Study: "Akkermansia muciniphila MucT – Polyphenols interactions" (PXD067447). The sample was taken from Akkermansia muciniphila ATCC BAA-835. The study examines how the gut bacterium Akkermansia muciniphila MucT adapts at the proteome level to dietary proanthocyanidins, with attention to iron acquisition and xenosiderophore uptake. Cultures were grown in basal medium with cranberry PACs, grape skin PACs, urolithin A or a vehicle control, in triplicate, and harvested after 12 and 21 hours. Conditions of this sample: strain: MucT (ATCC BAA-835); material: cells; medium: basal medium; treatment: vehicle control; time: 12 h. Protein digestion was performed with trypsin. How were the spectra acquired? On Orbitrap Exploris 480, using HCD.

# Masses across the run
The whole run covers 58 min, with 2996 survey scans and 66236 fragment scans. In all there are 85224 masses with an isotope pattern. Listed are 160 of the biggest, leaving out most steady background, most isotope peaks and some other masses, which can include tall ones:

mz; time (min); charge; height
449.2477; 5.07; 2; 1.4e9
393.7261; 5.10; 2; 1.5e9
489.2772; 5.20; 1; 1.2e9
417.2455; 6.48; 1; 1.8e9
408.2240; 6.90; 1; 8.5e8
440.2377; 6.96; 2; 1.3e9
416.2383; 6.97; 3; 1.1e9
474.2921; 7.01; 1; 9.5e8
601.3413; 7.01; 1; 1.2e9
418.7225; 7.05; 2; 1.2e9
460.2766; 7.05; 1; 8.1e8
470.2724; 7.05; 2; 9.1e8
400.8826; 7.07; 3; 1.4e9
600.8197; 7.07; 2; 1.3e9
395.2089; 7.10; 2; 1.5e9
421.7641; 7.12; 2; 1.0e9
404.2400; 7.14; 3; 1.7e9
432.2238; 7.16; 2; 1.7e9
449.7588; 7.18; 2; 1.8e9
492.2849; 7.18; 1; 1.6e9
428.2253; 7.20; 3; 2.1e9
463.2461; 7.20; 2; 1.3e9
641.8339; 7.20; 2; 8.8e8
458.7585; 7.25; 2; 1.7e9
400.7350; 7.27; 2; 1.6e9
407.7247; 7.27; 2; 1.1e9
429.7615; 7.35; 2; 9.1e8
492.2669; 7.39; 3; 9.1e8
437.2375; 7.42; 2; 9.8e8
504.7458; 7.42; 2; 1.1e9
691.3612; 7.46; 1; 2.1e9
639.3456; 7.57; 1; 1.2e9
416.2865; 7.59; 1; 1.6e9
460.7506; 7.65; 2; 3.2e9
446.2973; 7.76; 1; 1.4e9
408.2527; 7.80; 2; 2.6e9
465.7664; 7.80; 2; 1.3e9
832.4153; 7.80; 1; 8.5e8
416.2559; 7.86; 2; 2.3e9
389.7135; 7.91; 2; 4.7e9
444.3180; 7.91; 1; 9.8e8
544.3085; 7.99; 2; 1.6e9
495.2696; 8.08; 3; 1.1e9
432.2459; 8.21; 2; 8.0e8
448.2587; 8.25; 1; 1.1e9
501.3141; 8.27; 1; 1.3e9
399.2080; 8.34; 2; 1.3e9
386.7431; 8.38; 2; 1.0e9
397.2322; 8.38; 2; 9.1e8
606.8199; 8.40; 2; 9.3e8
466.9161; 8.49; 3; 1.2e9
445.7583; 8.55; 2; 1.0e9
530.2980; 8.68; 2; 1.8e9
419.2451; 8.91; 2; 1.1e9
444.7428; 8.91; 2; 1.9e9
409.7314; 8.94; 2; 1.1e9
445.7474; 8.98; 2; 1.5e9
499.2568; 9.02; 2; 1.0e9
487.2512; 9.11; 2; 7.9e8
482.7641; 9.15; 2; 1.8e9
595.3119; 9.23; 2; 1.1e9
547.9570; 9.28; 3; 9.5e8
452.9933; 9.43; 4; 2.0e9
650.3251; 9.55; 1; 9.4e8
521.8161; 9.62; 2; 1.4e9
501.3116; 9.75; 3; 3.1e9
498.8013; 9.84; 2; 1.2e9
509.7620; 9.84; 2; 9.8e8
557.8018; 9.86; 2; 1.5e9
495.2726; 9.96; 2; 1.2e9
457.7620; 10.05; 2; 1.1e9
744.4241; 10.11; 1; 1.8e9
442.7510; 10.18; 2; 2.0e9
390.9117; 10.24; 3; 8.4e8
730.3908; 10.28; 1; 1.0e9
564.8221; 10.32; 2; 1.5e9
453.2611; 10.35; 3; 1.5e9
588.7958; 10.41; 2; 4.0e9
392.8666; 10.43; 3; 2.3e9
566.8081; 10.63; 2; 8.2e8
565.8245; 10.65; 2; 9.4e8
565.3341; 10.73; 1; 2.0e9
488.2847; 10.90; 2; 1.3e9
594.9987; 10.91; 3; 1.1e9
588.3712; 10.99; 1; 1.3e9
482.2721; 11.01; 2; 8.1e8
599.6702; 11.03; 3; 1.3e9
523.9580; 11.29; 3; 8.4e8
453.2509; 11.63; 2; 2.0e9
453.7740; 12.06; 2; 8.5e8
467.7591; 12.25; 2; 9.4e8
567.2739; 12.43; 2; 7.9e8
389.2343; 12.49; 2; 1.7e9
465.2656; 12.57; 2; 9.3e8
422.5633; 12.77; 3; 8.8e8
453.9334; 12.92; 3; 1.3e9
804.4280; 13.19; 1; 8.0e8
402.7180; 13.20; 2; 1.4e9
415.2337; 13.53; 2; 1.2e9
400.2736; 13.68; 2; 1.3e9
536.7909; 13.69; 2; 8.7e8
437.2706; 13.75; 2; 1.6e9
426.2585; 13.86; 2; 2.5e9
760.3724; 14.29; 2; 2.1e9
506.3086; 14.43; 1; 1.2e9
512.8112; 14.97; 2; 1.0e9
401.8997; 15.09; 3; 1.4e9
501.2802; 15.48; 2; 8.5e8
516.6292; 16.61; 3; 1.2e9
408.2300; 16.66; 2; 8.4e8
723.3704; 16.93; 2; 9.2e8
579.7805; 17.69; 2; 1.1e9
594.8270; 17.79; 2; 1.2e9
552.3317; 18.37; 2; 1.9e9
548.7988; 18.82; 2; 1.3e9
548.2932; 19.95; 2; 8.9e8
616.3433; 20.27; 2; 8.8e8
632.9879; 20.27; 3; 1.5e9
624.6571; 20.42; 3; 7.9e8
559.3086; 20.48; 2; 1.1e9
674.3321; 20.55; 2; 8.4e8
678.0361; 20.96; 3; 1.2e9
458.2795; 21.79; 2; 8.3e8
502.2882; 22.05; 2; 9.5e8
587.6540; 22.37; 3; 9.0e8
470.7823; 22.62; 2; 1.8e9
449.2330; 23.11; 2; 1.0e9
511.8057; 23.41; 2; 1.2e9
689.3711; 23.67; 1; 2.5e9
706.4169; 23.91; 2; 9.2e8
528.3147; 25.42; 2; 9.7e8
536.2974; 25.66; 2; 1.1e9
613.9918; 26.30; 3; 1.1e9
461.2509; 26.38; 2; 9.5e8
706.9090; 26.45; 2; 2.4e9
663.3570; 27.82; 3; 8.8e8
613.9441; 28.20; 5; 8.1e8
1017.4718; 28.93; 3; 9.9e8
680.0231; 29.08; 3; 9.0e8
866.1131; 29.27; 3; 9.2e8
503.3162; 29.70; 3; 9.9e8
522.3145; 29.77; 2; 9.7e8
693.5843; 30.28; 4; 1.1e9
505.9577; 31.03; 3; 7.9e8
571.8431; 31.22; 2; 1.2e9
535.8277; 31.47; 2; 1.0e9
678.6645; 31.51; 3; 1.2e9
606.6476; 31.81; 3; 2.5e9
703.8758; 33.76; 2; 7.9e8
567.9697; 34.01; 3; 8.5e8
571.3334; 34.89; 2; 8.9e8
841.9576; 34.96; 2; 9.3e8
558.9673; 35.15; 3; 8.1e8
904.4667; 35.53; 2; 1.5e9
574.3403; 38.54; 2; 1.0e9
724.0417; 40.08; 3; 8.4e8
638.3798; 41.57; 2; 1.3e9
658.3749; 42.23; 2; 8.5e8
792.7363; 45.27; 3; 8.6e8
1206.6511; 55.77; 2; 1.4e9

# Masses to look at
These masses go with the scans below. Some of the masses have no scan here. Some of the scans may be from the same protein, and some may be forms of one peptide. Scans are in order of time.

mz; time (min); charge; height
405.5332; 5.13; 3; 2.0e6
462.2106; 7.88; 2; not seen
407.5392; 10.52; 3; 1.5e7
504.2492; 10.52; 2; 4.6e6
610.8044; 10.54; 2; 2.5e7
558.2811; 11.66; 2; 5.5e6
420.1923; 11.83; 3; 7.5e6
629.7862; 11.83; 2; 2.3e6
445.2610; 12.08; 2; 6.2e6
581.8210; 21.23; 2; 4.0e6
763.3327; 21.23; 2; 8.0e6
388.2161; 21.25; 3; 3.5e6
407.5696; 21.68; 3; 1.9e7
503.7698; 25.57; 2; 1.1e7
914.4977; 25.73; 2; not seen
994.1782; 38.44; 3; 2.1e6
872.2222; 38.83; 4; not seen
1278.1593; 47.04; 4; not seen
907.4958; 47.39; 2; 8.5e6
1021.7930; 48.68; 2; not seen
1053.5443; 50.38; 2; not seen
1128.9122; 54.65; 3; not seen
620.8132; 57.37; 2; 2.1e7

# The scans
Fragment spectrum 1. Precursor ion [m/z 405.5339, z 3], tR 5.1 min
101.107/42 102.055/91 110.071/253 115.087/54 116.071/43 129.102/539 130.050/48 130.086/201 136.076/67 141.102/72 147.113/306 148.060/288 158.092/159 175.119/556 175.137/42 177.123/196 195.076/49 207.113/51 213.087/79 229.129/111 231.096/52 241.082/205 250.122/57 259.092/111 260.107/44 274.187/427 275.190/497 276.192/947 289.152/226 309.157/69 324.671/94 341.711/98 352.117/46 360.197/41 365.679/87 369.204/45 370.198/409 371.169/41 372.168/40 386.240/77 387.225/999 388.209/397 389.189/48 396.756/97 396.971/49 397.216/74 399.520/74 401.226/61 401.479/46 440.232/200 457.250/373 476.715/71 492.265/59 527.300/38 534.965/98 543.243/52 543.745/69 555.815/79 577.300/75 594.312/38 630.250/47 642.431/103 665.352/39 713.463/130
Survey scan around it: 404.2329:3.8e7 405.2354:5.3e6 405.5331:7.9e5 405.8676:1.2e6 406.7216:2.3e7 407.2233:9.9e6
Identified fragments: no assignments
Top hit: no reliable match

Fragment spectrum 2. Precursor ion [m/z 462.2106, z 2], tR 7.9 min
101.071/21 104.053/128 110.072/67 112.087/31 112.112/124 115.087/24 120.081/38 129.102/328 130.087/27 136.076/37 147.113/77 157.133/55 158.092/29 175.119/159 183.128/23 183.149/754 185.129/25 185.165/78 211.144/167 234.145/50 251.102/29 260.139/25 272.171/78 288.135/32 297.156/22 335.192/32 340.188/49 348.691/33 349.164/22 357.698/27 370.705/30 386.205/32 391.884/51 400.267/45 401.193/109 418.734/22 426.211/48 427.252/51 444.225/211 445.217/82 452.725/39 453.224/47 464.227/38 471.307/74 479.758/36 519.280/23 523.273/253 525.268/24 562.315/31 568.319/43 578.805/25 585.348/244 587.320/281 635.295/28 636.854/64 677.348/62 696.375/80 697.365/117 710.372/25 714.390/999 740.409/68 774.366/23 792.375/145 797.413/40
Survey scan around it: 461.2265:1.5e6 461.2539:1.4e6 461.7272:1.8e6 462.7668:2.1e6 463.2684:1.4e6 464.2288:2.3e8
Identified fragments: Imm-Q = 101.071, Imm-M = 104.053, y1-18 = 129.102, y1-17 = 130.087, y1 = 147.113, y2 = 234.145, y3 = 335.192, y5 = 562.315, y6 = 677.348, y7-18 = 774.366, y7 = 792.375
Top hit: MDDVQTSK
Confidence: 0.90
Source protein: Phospholipid/glycerol acyltransferase (Amuc_0339, B2UMX2)

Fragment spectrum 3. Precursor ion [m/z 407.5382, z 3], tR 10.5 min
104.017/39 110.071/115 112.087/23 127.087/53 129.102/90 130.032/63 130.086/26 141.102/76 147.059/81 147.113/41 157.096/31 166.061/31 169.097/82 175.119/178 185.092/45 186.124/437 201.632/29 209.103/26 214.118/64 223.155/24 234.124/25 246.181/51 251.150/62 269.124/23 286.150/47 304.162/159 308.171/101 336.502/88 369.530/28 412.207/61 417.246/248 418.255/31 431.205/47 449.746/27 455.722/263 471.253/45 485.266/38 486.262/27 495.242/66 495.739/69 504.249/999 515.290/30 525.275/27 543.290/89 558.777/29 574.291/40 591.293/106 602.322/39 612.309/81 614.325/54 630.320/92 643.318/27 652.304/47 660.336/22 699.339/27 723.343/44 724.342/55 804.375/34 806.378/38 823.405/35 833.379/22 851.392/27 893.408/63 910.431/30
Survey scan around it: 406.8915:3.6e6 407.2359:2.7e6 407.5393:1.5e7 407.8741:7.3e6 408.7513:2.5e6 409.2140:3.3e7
Identified fragments: Imm-R-17 = 112.087, int PS-28 = 157.096, y1 = 175.119, int PS = 185.092, a2 = 186.124, y3^2 = 201.632, b2 = 214.118, y8^3 = 336.502, y6^2 = 412.207, y7^2 = 455.722, y8-18^2 = 495.242, y8-17^2 = 495.739, y8^2 = 504.249, y5-17 = 643.318, y5 = 660.336, y6-17 = 806.378, y6 = 823.405, y7-17 = 893.408, y7 = 910.431
Top hit: NVPSYEEARR
Confidence: 0.99
Source protein: Uncharacterized protein (Amuc_1071, B2UR12)

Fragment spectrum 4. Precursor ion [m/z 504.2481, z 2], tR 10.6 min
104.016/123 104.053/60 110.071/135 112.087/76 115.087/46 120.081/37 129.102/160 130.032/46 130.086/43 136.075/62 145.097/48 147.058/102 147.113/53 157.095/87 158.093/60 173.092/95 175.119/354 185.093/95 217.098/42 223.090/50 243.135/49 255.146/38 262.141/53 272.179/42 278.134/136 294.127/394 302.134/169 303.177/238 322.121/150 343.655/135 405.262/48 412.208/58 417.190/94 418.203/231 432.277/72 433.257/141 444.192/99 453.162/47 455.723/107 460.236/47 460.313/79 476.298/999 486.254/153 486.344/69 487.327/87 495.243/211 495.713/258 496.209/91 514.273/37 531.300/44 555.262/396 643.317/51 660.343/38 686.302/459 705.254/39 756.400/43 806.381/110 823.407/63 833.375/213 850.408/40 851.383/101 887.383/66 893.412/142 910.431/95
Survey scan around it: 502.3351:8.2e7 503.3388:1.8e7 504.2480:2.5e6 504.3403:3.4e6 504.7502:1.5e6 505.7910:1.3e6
Against scan 3, the neutral mass is about 213.11 Da lighter. The two peak together, so the shorter may have broken off the longer in the ion source. Shared peaks include scan 3's y1, y5, y6, y6^2, y7 and y7^2.
Identified fragments: Imm-R-17 = 112.087, Imm-Y = 136.075, a2 = 157.095, y1-17 = 158.093, y1 = 175.119, b2 = 185.093, y6^2 = 412.208, b7^2 = 417.190, y7^2 = 455.723, p-18^2 = 495.243, y4-17 = 514.273, y4 = 531.300, y5-17 = 643.317, y5 = 660.343, y6-17 = 806.381, y6 = 823.407, b7 = 833.375, y7-17 = 893.412, y7 = 910.431
Top hit: PSYEEARR
Confidence: 0.99
Source protein: Uncharacterized protein (Amuc_1071, B2UR12)

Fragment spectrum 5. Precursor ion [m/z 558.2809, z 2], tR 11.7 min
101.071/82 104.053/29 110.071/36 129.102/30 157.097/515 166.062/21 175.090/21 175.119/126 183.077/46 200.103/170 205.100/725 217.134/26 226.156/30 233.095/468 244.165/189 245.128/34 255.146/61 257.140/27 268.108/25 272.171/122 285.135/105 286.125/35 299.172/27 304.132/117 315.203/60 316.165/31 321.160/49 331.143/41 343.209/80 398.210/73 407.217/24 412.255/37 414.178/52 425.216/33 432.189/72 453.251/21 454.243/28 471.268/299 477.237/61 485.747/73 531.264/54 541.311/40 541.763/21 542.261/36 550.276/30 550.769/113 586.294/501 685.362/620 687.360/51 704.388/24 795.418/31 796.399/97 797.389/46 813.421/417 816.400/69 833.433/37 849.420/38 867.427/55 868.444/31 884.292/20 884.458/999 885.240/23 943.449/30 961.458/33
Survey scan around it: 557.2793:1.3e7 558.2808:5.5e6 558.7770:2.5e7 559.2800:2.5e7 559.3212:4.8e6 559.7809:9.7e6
Identified fragments: no assignments
Top hit: no confident match

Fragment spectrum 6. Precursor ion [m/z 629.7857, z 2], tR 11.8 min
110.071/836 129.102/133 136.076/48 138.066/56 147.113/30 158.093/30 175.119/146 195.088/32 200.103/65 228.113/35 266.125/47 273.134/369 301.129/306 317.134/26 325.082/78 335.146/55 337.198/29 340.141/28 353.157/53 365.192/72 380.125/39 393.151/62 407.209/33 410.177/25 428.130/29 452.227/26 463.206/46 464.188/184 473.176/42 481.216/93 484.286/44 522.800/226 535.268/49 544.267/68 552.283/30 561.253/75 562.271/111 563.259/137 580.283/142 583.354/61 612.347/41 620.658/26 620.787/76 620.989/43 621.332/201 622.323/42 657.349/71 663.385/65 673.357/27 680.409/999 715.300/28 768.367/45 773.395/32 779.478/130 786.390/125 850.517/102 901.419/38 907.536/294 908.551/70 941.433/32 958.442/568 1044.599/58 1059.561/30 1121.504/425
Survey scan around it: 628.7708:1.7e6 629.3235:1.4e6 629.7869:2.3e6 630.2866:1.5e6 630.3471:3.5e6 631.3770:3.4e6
Identified fragments: Imm-H = 110.071, Imm-Y = 136.076, y1-17 = 158.093, y1 = 175.119, a2 = 273.134, b2 = 301.129, b3-18 = 340.141, y3 = 407.209, b4 = 473.176, y4 = 544.267, y9^2 = 561.253, p-18^2 = 620.787, y5 = 657.349, b6 = 715.300, y6 = 786.390, y7 = 901.419, y8 = 958.442, y9 = 1121.504
Top hit: HYGDELHTMR
Confidence: 0.99
Source protein: tRNA-dihydrouridine synthase (Amuc_1587, B2ULM0)

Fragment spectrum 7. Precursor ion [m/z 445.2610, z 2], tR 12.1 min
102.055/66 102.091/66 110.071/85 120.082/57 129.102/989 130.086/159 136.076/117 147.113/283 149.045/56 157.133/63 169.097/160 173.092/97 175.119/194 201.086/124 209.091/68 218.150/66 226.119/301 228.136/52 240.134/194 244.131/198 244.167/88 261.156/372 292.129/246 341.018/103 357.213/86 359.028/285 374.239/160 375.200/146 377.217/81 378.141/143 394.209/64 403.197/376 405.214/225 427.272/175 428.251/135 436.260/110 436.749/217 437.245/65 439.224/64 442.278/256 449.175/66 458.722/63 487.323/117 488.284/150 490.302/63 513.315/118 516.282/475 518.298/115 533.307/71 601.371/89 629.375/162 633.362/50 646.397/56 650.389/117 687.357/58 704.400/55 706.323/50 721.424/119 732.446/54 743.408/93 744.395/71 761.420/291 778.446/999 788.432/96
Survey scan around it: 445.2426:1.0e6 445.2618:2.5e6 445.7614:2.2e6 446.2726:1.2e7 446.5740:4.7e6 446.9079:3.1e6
Identified fragments: Imm-E = 102.055, y1-18 = 129.102, y1-17 = 130.086, y1 = 147.113, b2-17 = 169.097, y2 = 218.150, b4 = 428.251, p-18^2 = 436.260, p-17^2 = 436.749, y6 = 704.400, b7 = 743.408, y7-17 = 744.395, y7 = 761.420
Top hit: KGLEMLAK
Confidence: 0.80
Source protein: a variant or close relative of Phospholipid/glycerol acyltransferase (Amuc_0339, B2UMX2), if the peptide is right

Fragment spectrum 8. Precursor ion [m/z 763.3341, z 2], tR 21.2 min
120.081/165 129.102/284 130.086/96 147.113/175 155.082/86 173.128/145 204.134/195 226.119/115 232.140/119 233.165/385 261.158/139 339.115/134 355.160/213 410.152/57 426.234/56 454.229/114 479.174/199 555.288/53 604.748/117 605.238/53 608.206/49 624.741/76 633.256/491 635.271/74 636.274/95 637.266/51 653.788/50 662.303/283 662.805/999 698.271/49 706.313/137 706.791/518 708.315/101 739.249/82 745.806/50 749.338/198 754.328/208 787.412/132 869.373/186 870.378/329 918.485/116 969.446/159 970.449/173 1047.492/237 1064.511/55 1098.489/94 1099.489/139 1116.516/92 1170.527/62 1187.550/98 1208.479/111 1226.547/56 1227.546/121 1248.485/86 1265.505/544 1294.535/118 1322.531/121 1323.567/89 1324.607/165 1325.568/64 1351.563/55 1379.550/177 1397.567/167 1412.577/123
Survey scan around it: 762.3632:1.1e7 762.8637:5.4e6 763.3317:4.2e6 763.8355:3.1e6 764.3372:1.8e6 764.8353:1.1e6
Identified fragments: no assignments
Top hit: unidentified

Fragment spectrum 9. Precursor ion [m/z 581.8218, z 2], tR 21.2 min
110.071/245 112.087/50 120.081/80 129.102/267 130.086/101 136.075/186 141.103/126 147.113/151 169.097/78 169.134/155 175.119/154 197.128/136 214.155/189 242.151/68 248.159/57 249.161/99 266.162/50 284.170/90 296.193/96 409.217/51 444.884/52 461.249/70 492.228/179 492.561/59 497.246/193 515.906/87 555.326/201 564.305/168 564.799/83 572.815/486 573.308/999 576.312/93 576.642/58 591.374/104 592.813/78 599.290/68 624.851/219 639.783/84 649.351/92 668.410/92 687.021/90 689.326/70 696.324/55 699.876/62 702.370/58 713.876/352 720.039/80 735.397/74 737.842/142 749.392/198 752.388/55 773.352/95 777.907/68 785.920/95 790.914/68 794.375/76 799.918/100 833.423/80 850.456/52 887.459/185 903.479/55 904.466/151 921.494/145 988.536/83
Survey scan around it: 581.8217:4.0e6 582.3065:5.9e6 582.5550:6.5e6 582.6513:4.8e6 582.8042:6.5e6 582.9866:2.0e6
Identified fragments: Imm-R-17 = 112.087, Imm-F = 120.081, y1 = 175.119, a2 = 214.155, b2 = 242.151, y8^2 = 461.249, p-18^2 = 572.815, p-17^2 = 573.308, y4 = 591.374, y7-17 = 833.423, y7 = 850.456, y8-18 = 903.479, y8-17 = 904.466, y8 = 921.494
Top hit: QIAGSDFLRR
Confidence: 0.90
Source protein: Phospholipid/glycerol acyltransferase (Amuc_0339, B2UMX2)

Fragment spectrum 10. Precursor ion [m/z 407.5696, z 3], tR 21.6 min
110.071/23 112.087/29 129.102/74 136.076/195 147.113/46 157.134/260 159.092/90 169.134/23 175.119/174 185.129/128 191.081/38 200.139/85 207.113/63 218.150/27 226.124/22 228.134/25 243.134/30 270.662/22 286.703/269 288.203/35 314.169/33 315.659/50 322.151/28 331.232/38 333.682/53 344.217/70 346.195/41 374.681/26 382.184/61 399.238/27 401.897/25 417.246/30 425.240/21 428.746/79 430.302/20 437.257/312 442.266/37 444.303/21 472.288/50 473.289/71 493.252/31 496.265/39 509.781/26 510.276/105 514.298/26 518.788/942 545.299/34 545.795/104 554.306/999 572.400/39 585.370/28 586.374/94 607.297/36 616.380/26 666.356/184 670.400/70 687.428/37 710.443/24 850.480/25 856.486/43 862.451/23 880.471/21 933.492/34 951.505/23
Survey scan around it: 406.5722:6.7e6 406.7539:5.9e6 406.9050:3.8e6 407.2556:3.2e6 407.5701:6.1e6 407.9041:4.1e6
Identified fragments: Imm-R-17 = 112.087, Imm-Y = 136.076, a2 = 157.134, Imm-W = 159.092, y1 = 175.119, b2 = 185.129, y4^2 = 286.703, y5^2 = 344.217, y7^3 = 346.195, p-17^3 = 401.897, y6-17^2 = 428.746, y6^2 = 437.257, y3 = 444.303, y7-18^2 = 509.781, y7-17^2 = 510.276, y7^2 = 518.788, y8-18^2 = 545.299, y8-17^2 = 545.795, y8^2 = 554.306, y4 = 572.400, y5-17 = 670.400, y5 = 687.428, y6-17 = 856.486
Top hit: LAYWDKLRR
Confidence: 0.99
Source protein: Replication-associated recombination protein A (Amuc_1668, B2UM42)

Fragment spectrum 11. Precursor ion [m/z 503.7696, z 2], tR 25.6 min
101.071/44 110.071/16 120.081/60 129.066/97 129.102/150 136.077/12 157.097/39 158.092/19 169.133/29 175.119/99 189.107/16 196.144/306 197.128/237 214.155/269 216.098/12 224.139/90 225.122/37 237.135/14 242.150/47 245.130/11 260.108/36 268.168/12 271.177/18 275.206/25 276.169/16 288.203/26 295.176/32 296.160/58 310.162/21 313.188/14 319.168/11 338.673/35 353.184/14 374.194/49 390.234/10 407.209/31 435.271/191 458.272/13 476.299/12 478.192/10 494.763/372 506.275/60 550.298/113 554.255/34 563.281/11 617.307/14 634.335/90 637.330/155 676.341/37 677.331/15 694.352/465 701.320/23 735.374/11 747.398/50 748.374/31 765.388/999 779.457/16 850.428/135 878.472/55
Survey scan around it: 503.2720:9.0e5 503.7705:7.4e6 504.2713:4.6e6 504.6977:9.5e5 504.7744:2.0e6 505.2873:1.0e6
Relative to scan 9, the neutral mass is about 156.10 Da lighter. The peaks in common include that scan's b2 and y1. Moved by the same mass: that scan's y4 to 435.271 (y3 here), y7 to 694.352 (y6 here), y8 to 765.388 (y7 here).
Identified fragments: a1 = 101.071, Imm-F = 120.081, int AG = 129.066, y1-17 = 158.092, y1 = 175.119, a2 = 214.155, int AGS = 216.098, b2-18 = 224.139, b2-17 = 225.122, b2 = 242.150, y2-17 = 271.177, y2 = 288.203, b3-18 = 295.176, b3-17 = 296.160, y5-18^2 = 310.162, b3 = 313.188, y5^2 = 319.168, y6-18^2 = 338.673, b4-17 = 353.184, y7-18^2 = 374.194, y3 = 435.271, p-18^2 = 494.763, y4 = 550.298, b6-18 = 554.255, y5 = 637.330, y6-18 = 676.341, y6-17 = 677.331, y6 = 694.352, b7-18 = 701.320, y7 = 765.388, y8 = 878.472
Top hit: QIAGSDFLR
Confidence: 0.99
Source protein: Phospholipid/glycerol acyltransferase (Amuc_0339, B2UMX2)

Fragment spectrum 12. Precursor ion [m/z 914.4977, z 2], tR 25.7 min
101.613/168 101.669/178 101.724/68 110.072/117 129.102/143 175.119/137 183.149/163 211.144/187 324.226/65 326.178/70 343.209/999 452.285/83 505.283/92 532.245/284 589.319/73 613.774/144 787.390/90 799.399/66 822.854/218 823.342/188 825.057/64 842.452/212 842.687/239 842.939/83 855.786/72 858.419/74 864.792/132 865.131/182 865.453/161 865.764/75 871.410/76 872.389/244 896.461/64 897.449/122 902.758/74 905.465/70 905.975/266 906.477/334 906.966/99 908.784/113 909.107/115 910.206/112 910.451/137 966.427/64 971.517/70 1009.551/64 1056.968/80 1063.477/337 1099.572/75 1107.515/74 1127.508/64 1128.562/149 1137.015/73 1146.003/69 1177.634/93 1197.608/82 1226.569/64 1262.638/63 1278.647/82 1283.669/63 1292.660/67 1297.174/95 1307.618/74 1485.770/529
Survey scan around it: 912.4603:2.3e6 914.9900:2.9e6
Identified fragments: no assignments
Top hit: no peptide assigned

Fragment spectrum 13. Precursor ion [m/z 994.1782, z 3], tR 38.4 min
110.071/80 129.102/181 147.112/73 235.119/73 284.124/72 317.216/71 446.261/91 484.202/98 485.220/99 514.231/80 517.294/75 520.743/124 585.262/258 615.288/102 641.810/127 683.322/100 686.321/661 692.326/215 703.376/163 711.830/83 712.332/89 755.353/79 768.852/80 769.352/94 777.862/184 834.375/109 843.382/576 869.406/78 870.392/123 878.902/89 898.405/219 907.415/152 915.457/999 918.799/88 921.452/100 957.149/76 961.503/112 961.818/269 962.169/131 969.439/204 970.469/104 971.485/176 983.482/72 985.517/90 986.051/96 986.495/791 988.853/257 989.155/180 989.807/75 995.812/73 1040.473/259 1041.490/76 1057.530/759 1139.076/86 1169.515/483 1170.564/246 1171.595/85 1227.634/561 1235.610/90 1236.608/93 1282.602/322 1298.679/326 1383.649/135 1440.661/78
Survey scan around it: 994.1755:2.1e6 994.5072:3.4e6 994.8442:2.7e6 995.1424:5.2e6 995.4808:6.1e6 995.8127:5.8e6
Identified fragments: no assignments
Top hit: no peptide assigned
A peptide near this m/z would explain some peaks: RGDGQTAPDAAELTGNMAGLAAPDWAEGLK (3+), giving y1 = 147.112, y3 = 317.216, y4 = 446.261, y5 = 517.294, b6 = 615.288, b7 = 686.321, y6 = 703.376, b9 = 898.405, y8 = 915.457, b10 = 969.439, y9 = 986.495, b11 = 1040.473, y10 = 1057.530, b12 = 1169.515, y12 = 1227.634, b13 = 1282.602, y13 = 1298.679, b14 = 1383.649

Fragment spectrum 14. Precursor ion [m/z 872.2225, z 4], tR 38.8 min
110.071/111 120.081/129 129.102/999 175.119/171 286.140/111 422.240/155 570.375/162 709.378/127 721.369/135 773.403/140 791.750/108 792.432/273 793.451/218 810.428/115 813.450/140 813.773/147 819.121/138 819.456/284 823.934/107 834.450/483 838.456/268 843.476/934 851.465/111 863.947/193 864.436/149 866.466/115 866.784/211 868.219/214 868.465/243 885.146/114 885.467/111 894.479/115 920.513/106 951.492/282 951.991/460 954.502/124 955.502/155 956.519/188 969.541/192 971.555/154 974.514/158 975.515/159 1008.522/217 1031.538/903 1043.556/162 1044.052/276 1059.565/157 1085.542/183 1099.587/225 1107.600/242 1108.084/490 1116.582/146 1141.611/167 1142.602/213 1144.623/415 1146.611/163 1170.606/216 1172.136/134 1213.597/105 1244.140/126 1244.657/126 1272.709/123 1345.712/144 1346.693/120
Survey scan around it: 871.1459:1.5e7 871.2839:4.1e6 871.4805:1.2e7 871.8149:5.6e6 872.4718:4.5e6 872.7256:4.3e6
Identified fragments: no assignments
Top hit: no peptide assigned

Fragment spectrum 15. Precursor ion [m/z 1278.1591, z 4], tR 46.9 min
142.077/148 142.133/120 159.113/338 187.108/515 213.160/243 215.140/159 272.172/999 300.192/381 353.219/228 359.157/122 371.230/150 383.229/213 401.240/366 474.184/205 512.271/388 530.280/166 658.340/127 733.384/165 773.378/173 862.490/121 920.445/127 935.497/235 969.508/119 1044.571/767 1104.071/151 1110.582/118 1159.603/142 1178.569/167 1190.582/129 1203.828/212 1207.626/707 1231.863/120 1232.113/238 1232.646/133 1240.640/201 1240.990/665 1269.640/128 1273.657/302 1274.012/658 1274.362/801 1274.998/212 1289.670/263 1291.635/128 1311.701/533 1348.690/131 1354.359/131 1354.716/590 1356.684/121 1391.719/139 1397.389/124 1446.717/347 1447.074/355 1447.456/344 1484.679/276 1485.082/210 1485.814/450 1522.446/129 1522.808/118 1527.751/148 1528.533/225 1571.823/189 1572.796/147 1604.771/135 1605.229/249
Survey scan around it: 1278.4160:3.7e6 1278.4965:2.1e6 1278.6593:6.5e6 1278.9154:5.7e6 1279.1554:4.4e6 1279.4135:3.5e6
Identified fragments: no assignments
Top hit: unidentified

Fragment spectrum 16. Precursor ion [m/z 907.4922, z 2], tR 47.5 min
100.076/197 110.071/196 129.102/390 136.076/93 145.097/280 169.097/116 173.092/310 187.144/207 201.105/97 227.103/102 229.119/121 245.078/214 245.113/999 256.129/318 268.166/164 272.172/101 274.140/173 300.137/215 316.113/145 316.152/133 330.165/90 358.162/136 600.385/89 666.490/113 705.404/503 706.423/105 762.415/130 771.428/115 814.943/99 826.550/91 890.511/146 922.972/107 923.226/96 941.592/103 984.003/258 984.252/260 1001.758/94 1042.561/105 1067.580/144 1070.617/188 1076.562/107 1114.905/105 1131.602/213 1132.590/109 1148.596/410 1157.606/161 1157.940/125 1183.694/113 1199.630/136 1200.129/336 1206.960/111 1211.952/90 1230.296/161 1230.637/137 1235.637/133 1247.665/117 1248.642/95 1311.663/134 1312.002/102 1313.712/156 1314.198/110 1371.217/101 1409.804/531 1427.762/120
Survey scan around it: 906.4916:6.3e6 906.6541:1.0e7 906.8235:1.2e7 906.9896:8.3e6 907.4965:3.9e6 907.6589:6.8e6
Identified fragments: b2-18 = 169.097, b3-18 = 256.129, y2 = 272.172, b3 = 274.140, int LED = 358.162, y5 = 600.385, y12^2 = 705.404, y13-17^2 = 762.415, y7 = 826.550, y8 = 941.592, y9 = 1070.617, y10 = 1183.694, y12 = 1409.804
Top hit: VSSMPELEDLLSKLPR
Confidence: 0.99
Source protein: tRNA-dihydrouridine synthase (Amuc_1587, B2ULM0)

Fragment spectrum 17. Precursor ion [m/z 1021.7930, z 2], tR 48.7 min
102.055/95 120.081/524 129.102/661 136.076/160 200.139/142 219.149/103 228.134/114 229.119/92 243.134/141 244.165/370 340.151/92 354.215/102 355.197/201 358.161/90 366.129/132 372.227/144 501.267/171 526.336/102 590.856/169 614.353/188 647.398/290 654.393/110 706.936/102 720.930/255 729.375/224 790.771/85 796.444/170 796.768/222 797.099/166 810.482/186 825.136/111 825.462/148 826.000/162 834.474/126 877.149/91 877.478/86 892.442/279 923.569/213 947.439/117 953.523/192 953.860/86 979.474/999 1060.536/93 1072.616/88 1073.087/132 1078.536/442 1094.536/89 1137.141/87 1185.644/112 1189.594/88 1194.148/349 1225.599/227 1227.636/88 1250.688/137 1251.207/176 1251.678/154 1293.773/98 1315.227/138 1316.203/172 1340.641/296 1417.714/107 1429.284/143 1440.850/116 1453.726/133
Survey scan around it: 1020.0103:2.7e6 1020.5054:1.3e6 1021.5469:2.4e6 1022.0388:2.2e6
Identified fragments: no assignments
Top hit: no peptide assigned

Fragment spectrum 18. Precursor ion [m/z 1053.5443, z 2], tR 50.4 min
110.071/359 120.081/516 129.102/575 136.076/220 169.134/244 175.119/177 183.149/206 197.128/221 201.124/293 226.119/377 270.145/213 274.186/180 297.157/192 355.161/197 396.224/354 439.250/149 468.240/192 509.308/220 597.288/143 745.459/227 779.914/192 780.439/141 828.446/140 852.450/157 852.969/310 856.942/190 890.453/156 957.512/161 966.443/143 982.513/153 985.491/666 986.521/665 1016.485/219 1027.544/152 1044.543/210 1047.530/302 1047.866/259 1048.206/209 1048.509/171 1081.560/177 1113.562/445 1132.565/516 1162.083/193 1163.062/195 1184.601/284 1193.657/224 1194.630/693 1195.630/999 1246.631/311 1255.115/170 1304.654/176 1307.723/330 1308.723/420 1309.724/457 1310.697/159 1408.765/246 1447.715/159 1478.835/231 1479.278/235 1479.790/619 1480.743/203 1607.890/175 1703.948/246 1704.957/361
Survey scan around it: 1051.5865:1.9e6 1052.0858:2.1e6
Identified fragments: no assignments
Top hit: unidentified

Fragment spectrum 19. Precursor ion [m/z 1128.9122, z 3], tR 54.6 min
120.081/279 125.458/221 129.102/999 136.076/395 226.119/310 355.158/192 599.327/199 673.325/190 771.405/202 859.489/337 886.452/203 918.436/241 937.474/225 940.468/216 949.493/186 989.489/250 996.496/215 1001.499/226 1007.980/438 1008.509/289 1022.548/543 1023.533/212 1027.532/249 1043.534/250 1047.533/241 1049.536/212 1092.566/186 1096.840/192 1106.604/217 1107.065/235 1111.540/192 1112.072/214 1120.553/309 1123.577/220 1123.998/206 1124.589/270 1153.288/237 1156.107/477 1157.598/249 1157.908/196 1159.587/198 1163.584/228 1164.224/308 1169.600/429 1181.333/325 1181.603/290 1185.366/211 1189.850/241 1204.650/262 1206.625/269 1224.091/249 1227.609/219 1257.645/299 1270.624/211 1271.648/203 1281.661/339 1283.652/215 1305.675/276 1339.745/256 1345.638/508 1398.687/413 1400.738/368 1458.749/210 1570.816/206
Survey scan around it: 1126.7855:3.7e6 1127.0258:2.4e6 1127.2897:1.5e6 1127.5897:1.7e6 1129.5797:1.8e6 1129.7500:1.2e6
Identified fragments: no assignments
Top hit: no reliable match

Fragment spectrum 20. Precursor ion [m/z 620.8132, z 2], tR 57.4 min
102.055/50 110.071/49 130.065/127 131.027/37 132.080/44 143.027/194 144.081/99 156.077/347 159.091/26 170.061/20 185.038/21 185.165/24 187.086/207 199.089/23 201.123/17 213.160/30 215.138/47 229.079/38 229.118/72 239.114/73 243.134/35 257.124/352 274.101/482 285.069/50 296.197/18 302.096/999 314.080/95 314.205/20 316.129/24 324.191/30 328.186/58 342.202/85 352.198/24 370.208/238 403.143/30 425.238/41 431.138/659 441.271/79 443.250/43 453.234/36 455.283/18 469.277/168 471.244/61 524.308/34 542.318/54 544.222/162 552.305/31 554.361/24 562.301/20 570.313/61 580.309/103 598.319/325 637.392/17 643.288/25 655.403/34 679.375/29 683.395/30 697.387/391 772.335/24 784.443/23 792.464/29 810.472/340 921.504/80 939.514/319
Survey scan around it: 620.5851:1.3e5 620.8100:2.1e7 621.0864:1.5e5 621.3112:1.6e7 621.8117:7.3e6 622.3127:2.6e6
Identified fragments: no assignments
Top hit: unidentified

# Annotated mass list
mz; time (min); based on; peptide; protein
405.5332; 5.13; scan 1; unlabelled; -
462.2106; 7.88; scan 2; MDDVQTSK; Phospholipid/glycerol acyltransferase (B2UMX2)
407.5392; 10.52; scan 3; NVPSYEEARR; Uncharacterized protein (B2UR12)
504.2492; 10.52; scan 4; PSYEEARR; Uncharacterized protein (B2UR12)
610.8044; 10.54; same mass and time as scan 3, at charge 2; NVPSYEEARR; Uncharacterized protein (B2UR12)
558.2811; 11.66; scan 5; unlabelled; -
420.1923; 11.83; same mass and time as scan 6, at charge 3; HYGDELHTMR; tRNA-dihydrouridine synthase (B2ULM0)
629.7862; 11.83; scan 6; HYGDELHTMR; tRNA-dihydrouridine synthase (B2ULM0)
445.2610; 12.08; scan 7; KGLEMLAK (uncertain); a variant or close relative of Phospholipid/glycerol acyltransferase (B2UMX2), if the peptide is right
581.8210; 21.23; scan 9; QIAGSDFLRR; Phospholipid/glycerol acyltransferase (B2UMX2)
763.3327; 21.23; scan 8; unlabelled; -
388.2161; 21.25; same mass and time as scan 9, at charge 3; QIAGSDFLRR; Phospholipid/glycerol acyltransferase (B2UMX2)
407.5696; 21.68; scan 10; LAYWDKLRR; Replication-associated recombination protein A (B2UM42)
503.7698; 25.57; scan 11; QIAGSDFLR; Phospholipid/glycerol acyltransferase (B2UMX2)
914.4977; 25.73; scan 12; unlabelled; -
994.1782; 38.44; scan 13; unlabelled; -
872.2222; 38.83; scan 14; unlabelled; -
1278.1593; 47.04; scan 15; unlabelled; -
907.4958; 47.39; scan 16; VSSMPELEDLLSKLPR; tRNA-dihydrouridine synthase (B2ULM0)
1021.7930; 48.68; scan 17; unlabelled; -
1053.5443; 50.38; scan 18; unlabelled; -
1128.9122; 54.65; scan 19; unlabelled; -
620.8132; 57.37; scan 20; unlabelled; -

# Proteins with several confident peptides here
- Scans 2, 9 and 11: 3 peptides of Phospholipid/glycerol acyltransferase (Amuc_0339, B2UMX2). These scans cover residues 9-16 and 763-772 of its 888 residues. Scan 7 may belong here too.
- Scans 3 and 4: 2 peptides of Uncharacterized protein (Amuc_1071, B2UR12). These scans cover residues 147-156 of its 327 residues.
- Scans 6 and 16: 2 peptides of tRNA-dihydrouridine synthase (Amuc_1587, B2ULM0). These scans cover residues 281-290 and 316-331 of its 334 residues.